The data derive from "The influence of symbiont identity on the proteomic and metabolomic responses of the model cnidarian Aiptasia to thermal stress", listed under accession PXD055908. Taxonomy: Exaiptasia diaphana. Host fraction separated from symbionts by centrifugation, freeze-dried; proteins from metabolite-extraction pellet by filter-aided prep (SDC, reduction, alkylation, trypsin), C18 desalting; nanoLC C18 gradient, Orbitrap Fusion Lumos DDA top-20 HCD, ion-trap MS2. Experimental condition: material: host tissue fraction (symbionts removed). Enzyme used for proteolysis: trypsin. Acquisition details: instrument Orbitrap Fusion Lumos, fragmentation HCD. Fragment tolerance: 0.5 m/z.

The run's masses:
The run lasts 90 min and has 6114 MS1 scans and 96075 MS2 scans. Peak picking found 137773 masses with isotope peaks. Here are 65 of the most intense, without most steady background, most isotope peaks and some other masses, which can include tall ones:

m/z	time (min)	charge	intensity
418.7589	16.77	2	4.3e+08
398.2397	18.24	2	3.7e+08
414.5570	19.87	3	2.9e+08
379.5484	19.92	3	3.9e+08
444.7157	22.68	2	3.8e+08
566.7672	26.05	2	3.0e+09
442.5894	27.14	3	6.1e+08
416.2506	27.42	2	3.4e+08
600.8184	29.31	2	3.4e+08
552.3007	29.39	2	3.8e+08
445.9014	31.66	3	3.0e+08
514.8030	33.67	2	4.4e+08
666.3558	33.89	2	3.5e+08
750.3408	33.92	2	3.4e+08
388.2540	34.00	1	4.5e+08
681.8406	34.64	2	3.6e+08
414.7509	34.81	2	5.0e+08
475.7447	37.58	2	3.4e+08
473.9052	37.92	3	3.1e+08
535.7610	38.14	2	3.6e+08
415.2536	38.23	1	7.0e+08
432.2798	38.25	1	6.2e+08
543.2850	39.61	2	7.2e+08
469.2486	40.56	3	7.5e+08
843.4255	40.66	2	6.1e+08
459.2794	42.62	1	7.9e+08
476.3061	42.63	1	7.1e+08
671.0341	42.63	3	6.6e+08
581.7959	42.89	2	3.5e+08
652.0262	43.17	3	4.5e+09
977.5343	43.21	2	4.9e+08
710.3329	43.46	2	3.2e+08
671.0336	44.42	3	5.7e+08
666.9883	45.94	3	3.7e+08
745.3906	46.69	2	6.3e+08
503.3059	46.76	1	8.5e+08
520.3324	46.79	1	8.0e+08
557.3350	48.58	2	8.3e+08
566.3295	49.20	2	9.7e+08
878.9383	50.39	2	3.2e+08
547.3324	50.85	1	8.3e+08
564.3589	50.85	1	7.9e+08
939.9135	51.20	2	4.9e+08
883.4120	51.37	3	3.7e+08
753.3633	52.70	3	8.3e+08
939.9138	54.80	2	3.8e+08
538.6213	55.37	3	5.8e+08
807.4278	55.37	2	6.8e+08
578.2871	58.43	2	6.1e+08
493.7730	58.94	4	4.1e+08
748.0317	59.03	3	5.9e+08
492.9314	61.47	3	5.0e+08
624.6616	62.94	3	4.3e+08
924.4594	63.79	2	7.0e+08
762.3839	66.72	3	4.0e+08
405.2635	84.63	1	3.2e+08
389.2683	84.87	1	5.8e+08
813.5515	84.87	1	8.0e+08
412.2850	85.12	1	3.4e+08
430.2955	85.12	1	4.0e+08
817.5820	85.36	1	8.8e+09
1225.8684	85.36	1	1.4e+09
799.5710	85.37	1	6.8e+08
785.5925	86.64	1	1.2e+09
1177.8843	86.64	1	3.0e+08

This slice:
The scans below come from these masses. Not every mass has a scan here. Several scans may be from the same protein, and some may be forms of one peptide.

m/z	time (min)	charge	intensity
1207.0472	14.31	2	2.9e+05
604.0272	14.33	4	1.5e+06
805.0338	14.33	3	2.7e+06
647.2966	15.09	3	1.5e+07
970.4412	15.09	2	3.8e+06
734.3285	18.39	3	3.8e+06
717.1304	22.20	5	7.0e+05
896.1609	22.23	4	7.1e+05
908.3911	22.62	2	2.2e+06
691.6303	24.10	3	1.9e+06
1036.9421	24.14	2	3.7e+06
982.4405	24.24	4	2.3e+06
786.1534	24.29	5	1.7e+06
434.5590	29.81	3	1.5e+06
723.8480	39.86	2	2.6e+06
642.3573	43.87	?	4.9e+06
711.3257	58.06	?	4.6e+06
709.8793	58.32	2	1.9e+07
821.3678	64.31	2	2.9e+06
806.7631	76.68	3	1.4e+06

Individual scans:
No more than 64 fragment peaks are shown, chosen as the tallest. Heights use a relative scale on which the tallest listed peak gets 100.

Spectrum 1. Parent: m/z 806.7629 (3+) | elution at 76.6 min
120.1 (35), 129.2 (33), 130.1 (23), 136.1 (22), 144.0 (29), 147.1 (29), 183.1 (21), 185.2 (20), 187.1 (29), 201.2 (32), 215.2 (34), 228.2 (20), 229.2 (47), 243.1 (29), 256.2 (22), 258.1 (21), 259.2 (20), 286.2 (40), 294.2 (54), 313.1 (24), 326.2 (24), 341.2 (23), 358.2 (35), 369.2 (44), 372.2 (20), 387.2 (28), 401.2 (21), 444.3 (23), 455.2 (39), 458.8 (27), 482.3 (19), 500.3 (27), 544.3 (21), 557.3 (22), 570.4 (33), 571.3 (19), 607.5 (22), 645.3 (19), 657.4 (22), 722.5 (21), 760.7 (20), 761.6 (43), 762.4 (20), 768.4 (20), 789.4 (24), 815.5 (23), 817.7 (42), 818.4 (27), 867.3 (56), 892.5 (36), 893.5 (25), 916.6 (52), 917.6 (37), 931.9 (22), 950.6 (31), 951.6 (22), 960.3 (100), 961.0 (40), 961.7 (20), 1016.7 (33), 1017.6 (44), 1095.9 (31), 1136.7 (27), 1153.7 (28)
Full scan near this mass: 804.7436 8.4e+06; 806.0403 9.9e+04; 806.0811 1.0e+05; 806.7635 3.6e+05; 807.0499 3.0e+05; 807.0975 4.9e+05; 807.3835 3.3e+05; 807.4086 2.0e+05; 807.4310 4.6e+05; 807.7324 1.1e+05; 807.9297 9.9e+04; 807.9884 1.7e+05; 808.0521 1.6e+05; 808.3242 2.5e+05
Rank 1: LDGTLGEVIGDDVNKGIDTLVFK (confident)
Ions assigned: immonium F at 120.1; y1-H2O at 129.2; y1 at 147.1; a2 at 201.2; b2 at 229.2; a3 at 258.1; b3 at 286.2; y2 at 294.2; b4-H2O at 369.2; b4 at 387.2; b5-H2O at 482.3; b5 at 500.3; b6 at 557.3; y5 at 607.5; y6 at 722.5; y15²⁺ at 817.7; y16²⁺ at 867.3; y8 at 892.5; y8+i at 893.5; y17²⁺ at 931.9; y18²⁺ at 960.3; y19²⁺ at 1016.7; y21²⁺ at 1095.9; b22²⁺ at 1136.7

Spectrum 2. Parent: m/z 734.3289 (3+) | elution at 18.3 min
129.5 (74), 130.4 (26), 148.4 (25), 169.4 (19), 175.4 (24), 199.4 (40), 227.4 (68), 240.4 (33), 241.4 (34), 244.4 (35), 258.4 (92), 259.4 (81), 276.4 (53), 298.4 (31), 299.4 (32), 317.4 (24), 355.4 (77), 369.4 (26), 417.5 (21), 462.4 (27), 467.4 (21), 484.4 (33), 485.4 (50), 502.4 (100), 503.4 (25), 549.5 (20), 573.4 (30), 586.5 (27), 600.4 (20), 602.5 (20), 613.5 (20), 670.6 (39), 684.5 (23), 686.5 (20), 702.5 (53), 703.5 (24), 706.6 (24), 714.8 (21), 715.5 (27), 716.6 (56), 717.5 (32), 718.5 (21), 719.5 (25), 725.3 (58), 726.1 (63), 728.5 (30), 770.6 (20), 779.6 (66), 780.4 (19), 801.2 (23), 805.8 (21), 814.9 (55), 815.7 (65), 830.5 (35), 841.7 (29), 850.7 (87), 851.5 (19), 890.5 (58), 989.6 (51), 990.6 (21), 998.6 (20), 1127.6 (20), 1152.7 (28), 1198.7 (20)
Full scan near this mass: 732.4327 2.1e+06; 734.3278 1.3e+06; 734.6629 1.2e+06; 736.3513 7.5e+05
Rank 1: KEGEEEKPAEATEEAAPEQE (confident)
Ions assigned: y1 at 148.4; b2 at 258.4; y2 at 276.4; y4 at 502.4; y4+i at 503.4; y5 or b5 at 573.4; b6-H2O at 684.5; b6 at 702.5; b6+i at 703.5; b13²⁺ at 714.8; prec-H2O³⁺ at 728.5; b14-H2O²⁺ at 770.6; b14²⁺ at 779.6; y15²⁺ or b15²⁺ at 814.9; b7 at 830.5; b16-H2O²⁺ at 841.7; b16²⁺ at 850.7; b9 at 998.6; b10 at 1127.6; b11 at 1198.7

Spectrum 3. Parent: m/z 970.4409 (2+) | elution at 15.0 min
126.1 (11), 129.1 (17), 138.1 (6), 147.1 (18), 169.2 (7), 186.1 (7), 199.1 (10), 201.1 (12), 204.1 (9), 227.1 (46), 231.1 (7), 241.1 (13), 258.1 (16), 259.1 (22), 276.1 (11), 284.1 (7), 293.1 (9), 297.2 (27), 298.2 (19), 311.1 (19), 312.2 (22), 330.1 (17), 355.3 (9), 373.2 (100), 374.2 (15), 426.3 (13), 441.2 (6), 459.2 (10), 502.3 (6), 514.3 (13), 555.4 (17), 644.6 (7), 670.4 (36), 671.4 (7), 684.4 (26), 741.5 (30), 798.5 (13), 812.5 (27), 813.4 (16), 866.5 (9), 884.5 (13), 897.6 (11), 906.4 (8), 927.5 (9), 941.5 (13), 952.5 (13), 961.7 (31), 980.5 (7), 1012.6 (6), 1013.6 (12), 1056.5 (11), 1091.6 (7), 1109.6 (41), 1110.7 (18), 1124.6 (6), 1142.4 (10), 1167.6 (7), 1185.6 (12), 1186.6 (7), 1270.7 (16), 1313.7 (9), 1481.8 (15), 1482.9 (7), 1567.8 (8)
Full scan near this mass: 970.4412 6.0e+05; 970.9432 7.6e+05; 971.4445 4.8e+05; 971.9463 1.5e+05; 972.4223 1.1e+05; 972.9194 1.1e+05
Rank 1: EEAEPAKEEEKPAEPEQ (confident)
Ions assigned: y1-H2O at 129.1; y1 at 147.1; a2 at 231.1; b2-H2O at 241.1; y2-H2O at 258.1; b2 at 259.1; y2 at 276.1; b3-H2O at 312.2; b3 at 330.1; y3-H2O at 355.3; y3 at 373.2; y3+i at 374.2; b4-H2O at 441.2; b4 at 459.2; y4 at 502.3; y5-H2O at 555.4; y6 at 670.4; y6+i at 671.4; y13²⁺ at 741.5; y7 at 798.5; b8-H2O at 866.5; b8 at 884.5; y16²⁺ at 906.4; y8 at 927.5; prec-H2O²⁺ at 961.7; b9 at 1013.6; y9 at 1056.5; b10-H2O at 1124.6; b10 at 1142.4; y10-H2O at 1167.6; y10 at 1185.6; y10+i at 1186.6; b11 at 1270.7; y11 at 1313.7; y13 at 1481.8; y13+i at 1482.9; b14 at 1567.8

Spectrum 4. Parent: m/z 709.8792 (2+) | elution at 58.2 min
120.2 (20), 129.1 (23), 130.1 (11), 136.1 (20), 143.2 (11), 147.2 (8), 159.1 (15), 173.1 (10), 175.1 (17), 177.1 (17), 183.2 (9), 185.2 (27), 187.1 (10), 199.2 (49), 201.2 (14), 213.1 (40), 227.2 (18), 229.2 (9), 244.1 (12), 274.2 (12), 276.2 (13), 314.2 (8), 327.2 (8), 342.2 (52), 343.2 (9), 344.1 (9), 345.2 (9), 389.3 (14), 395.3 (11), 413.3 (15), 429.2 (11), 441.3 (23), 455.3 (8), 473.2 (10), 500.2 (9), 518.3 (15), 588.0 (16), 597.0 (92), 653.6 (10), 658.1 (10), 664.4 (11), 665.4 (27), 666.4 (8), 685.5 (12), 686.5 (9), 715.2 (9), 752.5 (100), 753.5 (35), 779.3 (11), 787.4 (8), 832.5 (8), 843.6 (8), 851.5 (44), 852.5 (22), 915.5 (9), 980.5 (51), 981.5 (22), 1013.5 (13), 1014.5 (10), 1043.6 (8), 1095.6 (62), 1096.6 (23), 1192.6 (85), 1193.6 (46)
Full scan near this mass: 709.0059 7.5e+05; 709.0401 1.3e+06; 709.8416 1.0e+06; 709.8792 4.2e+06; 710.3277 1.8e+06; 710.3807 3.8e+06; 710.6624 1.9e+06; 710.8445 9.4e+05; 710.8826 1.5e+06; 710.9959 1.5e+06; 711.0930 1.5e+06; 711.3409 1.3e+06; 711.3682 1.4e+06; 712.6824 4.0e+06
Rank 1: LLPDEVSFEITR (confident)
Ions assigned: immonium F at 120.2; y1 at 175.1; a2 at 199.2; b2 at 227.2; y2 at 276.2; y3 at 389.3; y4 at 518.3; y10²⁺ at 597.0; y11²⁺ at 653.6; y5 at 665.4; y5+i at 666.4; y6 at 752.5; y6+i at 753.5; y7 at 851.5; y7+i at 852.5; y8 at 980.5; y8+i at 981.5; y9 at 1095.6; y9+i at 1096.6; y10 at 1192.6; y10+i at 1193.6

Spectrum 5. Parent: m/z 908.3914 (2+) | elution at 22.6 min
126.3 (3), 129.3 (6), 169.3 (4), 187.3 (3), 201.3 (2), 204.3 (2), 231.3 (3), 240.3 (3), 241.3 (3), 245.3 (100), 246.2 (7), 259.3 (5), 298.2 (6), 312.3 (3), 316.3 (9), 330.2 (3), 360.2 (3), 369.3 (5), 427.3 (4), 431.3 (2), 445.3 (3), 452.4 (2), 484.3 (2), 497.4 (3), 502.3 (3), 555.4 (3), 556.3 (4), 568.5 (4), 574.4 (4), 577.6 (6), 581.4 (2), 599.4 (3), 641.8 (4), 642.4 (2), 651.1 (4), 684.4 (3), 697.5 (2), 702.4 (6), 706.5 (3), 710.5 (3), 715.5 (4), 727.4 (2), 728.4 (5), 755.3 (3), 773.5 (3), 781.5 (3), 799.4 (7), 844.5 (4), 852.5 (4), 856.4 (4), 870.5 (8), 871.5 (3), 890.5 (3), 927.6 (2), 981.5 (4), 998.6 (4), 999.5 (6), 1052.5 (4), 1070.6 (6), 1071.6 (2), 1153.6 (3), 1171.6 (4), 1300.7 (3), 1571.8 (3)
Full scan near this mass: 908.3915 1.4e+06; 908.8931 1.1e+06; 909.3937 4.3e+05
Rank 1: EGEEEKPAEATEEAAPE (confident)
Ions assigned: b2-H2O at 169.3; b2 at 187.3; y2 at 245.3; y3 or b3 at 316.3; y4-H2O at 369.3; b4-H2O at 427.3; b4 at 445.3; b5-H2O at 556.3; b5 at 574.4; b6-H2O at 684.4; b6 at 702.4; y7-H2O at 728.4; b7-H2O at 781.5; b8-H2O at 852.5; b8 at 870.5; b8+i at 871.5; b9-H2O at 981.5; b10-H2O at 1052.5; b10 at 1070.6; b10+i at 1071.6; b11-H2O at 1153.6; b11 at 1171.6; b12 at 1300.7; b15 at 1571.8

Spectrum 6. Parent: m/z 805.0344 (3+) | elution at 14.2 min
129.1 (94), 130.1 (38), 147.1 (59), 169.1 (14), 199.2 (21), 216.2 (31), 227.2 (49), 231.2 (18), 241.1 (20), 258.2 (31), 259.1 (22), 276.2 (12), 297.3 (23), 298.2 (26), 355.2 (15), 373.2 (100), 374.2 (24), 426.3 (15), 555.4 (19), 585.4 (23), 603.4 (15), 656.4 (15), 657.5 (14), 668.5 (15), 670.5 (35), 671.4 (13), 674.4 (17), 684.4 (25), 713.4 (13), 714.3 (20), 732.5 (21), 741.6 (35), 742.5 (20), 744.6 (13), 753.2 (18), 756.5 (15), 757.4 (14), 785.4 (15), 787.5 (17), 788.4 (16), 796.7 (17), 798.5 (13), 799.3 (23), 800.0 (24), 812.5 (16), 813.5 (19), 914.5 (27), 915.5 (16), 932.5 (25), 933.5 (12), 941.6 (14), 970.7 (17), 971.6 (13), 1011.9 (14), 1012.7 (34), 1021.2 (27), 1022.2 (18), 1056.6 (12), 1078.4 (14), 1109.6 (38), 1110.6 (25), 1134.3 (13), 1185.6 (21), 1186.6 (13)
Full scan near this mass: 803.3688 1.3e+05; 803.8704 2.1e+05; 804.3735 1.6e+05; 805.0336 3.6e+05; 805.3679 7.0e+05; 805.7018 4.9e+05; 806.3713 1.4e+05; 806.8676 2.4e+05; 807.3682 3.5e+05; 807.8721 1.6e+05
Compared with scan 3, this peptide measures about 473.21 Da heavier. Shared peaks include that scan's y1, y2, y3, y6, y7, y9, y10 and y13²⁺. Moved by the same mass: scan 3's b4 to 932.5 (b8 here).
Rank 1: EESKEEAEPAKEEEKPAEPEQ (confident)
Ions assigned: y1-H2O at 129.1; y1 at 147.1; a2 at 231.2; b2-H2O at 241.1; y2-H2O at 258.2; y2 at 276.2; y3-H2O at 355.2; y3 at 373.2; y3+i at 374.2; b5 at 603.4; y6 at 670.5; y6+i at 671.4; b6-H2O at 714.3; y13²⁺ at 741.6; b7-H2O at 785.4; y7 at 798.5; b8-H2O at 914.5; b8-H2O+i at 915.5; b8 at 932.5; b8+i at 933.5; y17²⁺ at 970.7; b18²⁺ at 1021.2; y9 at 1056.6; y19²⁺ at 1078.4; y10 at 1185.6; y10+i at 1186.6

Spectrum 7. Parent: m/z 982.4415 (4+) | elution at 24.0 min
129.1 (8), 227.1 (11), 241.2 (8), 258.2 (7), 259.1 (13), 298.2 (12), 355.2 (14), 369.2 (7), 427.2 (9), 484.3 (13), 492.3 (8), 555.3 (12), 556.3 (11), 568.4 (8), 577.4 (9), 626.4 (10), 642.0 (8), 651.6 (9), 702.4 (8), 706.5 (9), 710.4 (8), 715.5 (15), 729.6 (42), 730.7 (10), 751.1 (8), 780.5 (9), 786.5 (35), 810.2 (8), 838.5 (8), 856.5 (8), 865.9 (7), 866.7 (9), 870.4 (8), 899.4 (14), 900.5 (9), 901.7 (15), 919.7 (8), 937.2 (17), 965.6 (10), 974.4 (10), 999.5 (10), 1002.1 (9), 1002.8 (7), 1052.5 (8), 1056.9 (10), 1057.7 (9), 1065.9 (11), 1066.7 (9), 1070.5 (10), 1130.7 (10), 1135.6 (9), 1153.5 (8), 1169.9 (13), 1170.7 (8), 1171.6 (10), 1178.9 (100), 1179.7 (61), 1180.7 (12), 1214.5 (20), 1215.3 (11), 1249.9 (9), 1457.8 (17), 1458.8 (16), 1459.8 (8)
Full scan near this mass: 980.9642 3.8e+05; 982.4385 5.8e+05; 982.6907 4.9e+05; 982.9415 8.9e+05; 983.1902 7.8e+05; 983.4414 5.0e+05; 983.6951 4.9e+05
Relative to scan 5, the neutral mass is about 2110.97 Da heavier. Shared peaks include that scan's b6, b8, b10 and b11.
Rank 1: EGEEEKPAEATEEAAPEQEAASGEPPKEEEGAKEESK (fairly confident)
Ions assigned: y1-H2O at 129.1; b3-H2O at 298.2; b4-H2O at 427.2; y4 at 492.3; y10²⁺ at 568.4; b6 at 702.4; b13²⁺ at 715.5; y13²⁺ at 729.6; b14²⁺ at 751.1; b15²⁺ or y22³⁺ at 786.5; y16²⁺ at 865.9; b8 at 870.4; b17²⁺ at 899.4; y17²⁺ at 901.7; y26³⁺ at 919.7; y18²⁺ at 937.2; b9 at 999.5; b10-H2O at 1052.5; y20²⁺ at 1065.9; b10 at 1070.5; y10 at 1135.6; b11-H2O at 1153.5; b11 at 1171.6; y22²⁺ at 1178.9; y23²⁺ at 1214.5; y24²⁺ at 1249.9; y13 at 1457.8; y13+i at 1458.8

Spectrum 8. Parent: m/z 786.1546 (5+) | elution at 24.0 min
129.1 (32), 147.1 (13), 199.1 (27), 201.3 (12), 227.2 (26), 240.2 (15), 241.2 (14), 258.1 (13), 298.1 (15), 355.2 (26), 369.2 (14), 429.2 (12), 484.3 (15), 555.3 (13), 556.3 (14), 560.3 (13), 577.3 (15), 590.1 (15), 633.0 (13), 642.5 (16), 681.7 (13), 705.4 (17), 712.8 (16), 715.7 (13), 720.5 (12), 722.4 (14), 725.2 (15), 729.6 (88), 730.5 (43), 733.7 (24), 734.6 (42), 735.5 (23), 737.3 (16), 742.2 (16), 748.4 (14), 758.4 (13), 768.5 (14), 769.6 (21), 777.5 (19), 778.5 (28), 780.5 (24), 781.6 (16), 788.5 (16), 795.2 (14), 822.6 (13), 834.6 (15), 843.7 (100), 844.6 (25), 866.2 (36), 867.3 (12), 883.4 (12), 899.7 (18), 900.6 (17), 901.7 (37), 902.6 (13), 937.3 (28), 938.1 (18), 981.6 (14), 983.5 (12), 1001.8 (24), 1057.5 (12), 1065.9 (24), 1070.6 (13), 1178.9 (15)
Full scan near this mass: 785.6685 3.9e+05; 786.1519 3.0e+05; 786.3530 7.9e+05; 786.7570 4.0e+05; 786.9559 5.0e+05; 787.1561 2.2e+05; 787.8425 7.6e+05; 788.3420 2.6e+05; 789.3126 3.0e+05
The same neutral mass as scan 7, at another charge and at about the same time. Recurring here: that scan's b10, y13²⁺, y16²⁺, y17²⁺, y18²⁺, y20²⁺ and y22²⁺.
Rank 1: EGEEEKPAEATEEAAPEQEAASGEPPKEEEGAKEESK (fairly confident)
Ions assigned: y1-H2O at 129.1; y1 at 147.1; b3-H2O at 298.1; y13²⁺ at 729.6; y7 at 748.4; y15²⁺ at 822.6; y16²⁺ at 866.2; y17²⁺ at 901.7; y18²⁺ at 937.3; y19²⁺ at 1001.8; y20²⁺ at 1065.9; b10 at 1070.6; y22²⁺ at 1178.9

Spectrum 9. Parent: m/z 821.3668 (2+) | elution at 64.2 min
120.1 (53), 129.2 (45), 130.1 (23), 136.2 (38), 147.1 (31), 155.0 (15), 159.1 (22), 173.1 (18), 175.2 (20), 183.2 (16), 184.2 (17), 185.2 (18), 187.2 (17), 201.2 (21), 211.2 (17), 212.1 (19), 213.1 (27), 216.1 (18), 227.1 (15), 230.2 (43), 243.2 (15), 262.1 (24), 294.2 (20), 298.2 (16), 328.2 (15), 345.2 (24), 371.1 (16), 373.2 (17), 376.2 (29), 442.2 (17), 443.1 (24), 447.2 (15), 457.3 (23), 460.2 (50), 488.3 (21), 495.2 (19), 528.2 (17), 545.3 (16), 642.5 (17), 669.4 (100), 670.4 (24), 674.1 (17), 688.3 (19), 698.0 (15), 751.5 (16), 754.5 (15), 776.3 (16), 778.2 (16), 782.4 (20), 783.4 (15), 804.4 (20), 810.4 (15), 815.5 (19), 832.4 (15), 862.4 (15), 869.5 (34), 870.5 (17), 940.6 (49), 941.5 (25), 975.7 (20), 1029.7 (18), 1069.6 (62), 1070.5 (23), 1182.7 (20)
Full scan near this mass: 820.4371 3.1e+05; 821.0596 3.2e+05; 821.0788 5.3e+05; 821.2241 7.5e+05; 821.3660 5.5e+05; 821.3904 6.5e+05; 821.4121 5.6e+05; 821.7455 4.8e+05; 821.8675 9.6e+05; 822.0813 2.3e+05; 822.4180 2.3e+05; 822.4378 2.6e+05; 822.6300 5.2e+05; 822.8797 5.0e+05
Rank 1: DNDDIEASLPDYFK (confident)
Ions assigned: immonium F at 120.1; y1-H2O at 129.2; immonium Y at 136.2; y1 at 147.1; b2-H2O at 212.1; b2-NH3 at 213.1; b2 at 230.2; y2 at 294.2; b3-NH3 at 328.2; b3 at 345.2; b4-H2O at 442.2; b4-NH3 at 443.1; y3 at 457.3; b4 at 460.2; a5 at 545.3; y5 at 669.4; y5+i at 670.4; y6 at 782.4; a8 at 832.4; y7 at 869.5; y7+i at 870.5; y8 at 940.6; y8+i at 941.5; y9 at 1069.6; y10 at 1182.7

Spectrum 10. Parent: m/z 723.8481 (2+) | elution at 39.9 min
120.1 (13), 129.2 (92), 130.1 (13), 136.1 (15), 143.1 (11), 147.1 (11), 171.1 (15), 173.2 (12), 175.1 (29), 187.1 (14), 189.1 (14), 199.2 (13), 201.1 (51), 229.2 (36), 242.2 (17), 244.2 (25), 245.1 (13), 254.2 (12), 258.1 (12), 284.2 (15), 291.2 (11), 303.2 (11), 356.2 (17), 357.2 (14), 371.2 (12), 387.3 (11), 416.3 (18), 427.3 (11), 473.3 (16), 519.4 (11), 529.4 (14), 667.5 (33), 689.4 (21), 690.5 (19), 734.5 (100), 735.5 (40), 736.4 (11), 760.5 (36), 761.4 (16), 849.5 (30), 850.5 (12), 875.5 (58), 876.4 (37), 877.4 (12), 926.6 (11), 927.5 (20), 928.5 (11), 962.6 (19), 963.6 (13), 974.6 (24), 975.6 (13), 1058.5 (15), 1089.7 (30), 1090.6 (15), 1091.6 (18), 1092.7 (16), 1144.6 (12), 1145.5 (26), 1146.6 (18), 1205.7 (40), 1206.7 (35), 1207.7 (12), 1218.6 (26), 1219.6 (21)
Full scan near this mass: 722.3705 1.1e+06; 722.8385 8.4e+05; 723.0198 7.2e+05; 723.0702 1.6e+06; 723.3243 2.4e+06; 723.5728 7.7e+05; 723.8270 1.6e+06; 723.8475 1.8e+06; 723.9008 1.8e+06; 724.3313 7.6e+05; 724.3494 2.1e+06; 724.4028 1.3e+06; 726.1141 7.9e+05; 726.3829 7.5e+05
Rank 1: VEEDVDAC[+57.0215]ILQR (confident)
Ions assigned: y1 at 175.1; a2 at 201.1; b2 at 229.2; y2 at 303.2; y3 at 416.3; b4 at 473.3; y4 at 529.4; y5 at 689.4; y6 at 760.5; y6+i at 761.4; y7 at 875.5; y7+i at 876.4; y8 at 974.6; y8+i at 975.6; y9 at 1089.7; y9+i at 1090.6; b10 at 1144.6; y10 at 1218.6; y10+i at 1219.6

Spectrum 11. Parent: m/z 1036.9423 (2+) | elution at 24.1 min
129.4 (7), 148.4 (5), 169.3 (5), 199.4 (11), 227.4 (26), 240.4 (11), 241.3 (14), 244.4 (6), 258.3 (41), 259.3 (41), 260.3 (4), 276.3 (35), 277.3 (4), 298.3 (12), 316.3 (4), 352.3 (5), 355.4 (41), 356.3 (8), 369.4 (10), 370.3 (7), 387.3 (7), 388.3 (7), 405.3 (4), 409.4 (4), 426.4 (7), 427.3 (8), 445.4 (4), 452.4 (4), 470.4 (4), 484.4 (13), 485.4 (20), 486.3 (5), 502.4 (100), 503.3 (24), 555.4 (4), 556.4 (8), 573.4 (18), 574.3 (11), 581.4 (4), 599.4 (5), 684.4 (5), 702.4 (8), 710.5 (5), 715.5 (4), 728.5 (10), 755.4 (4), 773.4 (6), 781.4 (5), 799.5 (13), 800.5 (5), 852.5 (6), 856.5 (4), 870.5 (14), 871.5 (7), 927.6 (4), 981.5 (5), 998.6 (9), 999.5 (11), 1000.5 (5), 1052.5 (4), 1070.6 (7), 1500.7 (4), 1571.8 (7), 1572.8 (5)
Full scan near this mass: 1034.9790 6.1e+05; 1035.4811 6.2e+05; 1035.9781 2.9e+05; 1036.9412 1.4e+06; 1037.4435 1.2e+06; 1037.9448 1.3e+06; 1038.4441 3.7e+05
Against scan 2, this peptide measures about 128.09 Da lighter. Shared peaks include that scan's y2 and y4. Shifted by that mass: that scan's b6 to 574.3 (b5 here), b7 to 702.4 (b6 here), b9 to 870.5 (b8 here), b10 to 999.5 (b9 here), b11 to 1070.6 (b10 here).
Rank 1: EGEEEKPAEATEEAAPEQE (confident)
Ions assigned: y2-NH3 at 259.3; y2 at 276.3; b3-H2O at 298.3; b3 at 316.3; y3-H2O at 387.3; y3 at 405.3; b4-H2O at 427.3; b4 at 445.4; y4-H2O at 484.4; y4-NH3 at 485.4; y4-NH3+i at 486.3; y4 at 502.4; y4+i at 503.3; y5-H2O at 555.4; y5 at 573.4; b5 at 574.3; b6-H2O at 684.4; b6 at 702.4; y7-H2O at 755.4; y7 at 773.4; b7-H2O at 781.4; b7 at 799.5; b7+i at 800.5; b8-H2O at 852.5; b8 at 870.5; b8+i at 871.5; b9-H2O at 981.5; b9 at 999.5; b9+i at 1000.5; b10-H2O at 1052.5; b10 at 1070.6; b14 at 1500.7; b15 at 1571.8; b15+i at 1572.8

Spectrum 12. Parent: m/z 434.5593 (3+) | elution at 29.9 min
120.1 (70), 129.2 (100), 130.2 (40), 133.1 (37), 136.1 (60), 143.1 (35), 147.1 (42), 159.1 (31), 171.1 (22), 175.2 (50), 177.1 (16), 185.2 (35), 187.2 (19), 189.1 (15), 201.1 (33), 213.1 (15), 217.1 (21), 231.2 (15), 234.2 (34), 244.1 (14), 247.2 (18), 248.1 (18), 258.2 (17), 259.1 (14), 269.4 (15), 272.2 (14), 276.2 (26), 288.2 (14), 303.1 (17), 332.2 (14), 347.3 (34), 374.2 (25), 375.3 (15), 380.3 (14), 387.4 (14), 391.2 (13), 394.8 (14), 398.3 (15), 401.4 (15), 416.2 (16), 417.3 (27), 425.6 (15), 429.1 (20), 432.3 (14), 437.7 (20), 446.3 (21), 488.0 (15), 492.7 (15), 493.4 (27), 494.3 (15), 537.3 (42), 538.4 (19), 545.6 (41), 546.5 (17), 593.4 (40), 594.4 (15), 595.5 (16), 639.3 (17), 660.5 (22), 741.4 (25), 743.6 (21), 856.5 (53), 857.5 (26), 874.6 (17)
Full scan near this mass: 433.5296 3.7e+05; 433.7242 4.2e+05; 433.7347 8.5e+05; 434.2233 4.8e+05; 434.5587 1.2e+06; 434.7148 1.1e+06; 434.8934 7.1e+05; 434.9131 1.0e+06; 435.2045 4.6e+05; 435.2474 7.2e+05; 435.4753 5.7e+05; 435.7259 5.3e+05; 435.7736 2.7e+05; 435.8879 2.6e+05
Rank 1: VAFKDGFYQAR (tentative)
Ions assigned: immonium F at 120.1; immonium Y at 136.1; a2 at 143.1; b2 at 171.1; y1 at 175.2; y4²⁺ at 269.4; y3 at 374.2; b4 at 446.3; y8²⁺ at 492.7; y4 at 537.3; y4+i at 538.4; y6 at 741.4; y7 at 856.5; y7+i at 857.5

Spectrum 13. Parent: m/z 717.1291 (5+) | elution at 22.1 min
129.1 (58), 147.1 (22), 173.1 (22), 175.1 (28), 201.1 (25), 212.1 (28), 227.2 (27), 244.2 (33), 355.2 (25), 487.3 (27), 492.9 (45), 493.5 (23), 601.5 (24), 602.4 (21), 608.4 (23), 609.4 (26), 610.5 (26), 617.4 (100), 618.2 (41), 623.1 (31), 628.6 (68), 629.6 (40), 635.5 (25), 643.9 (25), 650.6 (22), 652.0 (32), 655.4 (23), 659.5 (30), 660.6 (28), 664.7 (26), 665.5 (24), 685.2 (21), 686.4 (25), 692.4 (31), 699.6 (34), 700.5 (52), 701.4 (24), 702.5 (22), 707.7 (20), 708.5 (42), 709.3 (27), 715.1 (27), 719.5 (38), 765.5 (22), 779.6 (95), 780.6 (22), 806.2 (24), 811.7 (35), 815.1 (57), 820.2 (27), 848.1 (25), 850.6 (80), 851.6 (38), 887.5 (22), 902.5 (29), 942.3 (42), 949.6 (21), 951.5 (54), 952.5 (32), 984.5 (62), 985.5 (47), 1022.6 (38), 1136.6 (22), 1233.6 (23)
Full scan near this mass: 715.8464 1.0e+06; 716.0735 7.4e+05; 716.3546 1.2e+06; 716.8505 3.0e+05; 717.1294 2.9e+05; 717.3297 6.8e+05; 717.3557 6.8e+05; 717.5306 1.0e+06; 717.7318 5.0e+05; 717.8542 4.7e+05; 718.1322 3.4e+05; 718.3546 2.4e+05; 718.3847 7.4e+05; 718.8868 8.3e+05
Compared with scan 2, the neutral mass is about 1380.64 Da heavier. Recurring here: scan 2's b13²⁺, b14²⁺ and b16²⁺.
Rank 1: KEGEEEKPAEATEEAAPEQEAASGEPPKEEEGAK (fairly confident)
Ions assigned: y1-H2O at 129.1; y1 at 147.1; y2-NH3 at 201.1; y9²⁺ at 492.9; y18³⁺ at 628.6; b12²⁺ at 650.6; y19³⁺ at 652.0; y14²⁺ at 700.5; b13²⁺ at 715.1; b14²⁺ at 779.6; b15²⁺ at 815.1; b16²⁺ at 850.6; y8 at 887.5; y18²⁺ at 942.3; y9 at 984.5; y9+i at 985.5

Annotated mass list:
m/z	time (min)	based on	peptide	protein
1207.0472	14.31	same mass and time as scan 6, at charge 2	EESKEEAEPAKEEEKPAEPEQ	Failed axon connections protein (A0A913XQ18)
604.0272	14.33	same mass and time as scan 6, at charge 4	EESKEEAEPAKEEEKPAEPEQ	Failed axon connections protein (A0A913XQ18)
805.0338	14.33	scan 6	EESKEEAEPAKEEEKPAEPEQ	Failed axon connections protein (A0A913XQ18)
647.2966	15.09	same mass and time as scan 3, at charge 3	EEAEPAKEEEKPAEPEQ	Failed axon connections protein (A0A913XQ18)
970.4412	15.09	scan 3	EEAEPAKEEEKPAEPEQ	Failed axon connections protein (A0A913XQ18)
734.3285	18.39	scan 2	KEGEEEKPAEATEEAAPEQE	Failed axon connections protein (A0A913XQ18)
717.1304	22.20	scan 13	KEGEEEKPAEATEEAAPEQEAASGEPPKEEEGAK	Failed axon connections protein (A0A913XQ18)
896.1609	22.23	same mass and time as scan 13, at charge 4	KEGEEEKPAEATEEAAPEQEAASGEPPKEEEGAK	Failed axon connections protein (A0A913XQ18)
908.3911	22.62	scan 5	EGEEEKPAEATEEAAPE	Failed axon connections protein (A0A913XQ18)
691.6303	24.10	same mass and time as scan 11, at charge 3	EGEEEKPAEATEEAAPEQE	Failed axon connections protein (A0A913XQ18)
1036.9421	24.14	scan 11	EGEEEKPAEATEEAAPEQE	Failed axon connections protein (A0A913XQ18)
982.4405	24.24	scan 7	EGEEEKPAEATEEAAPEQEAASGEPPKEEEGAKEESK	Failed axon connections protein (A0A913XQ18)
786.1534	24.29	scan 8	EGEEEKPAEATEEAAPEQEAASGEPPKEEEGAKEESK	Failed axon connections protein (A0A913XQ18)
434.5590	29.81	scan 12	VAFKDGFYQAR (uncertain)	PH domain-containing protein (A0A913XMG6), if the peptide is right
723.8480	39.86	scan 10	VEEDVDAC[+57.0215]ILQR	PH domain-containing protein (A0A913XMG6)
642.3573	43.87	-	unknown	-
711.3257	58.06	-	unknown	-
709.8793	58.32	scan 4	LLPDEVSFEITR	PH domain-containing protein (A0A913XMG6)
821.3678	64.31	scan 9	DNDDIEASLPDYFK	PH domain-containing protein (A0A913XMG6)
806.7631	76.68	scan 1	LDGTLGEVIGDDVNKGIDTLVFK	PH domain-containing protein (A0A913XMG6)

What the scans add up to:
- Scans 1, 4, 9 and 10: 4 peptides of PH domain-containing protein (A0A913XMG6). These scans cover residues 128-139, 333-355, 384-397 and 495-506 of its 585 residues. Scan 12 may belong here too.
- Scans 2, 3, 5, 6, 7, 8, 11 and 13: 7 peptides of Failed axon connections protein (A0A913XQ18). These scans cover residues 345-399 of its 399 residues.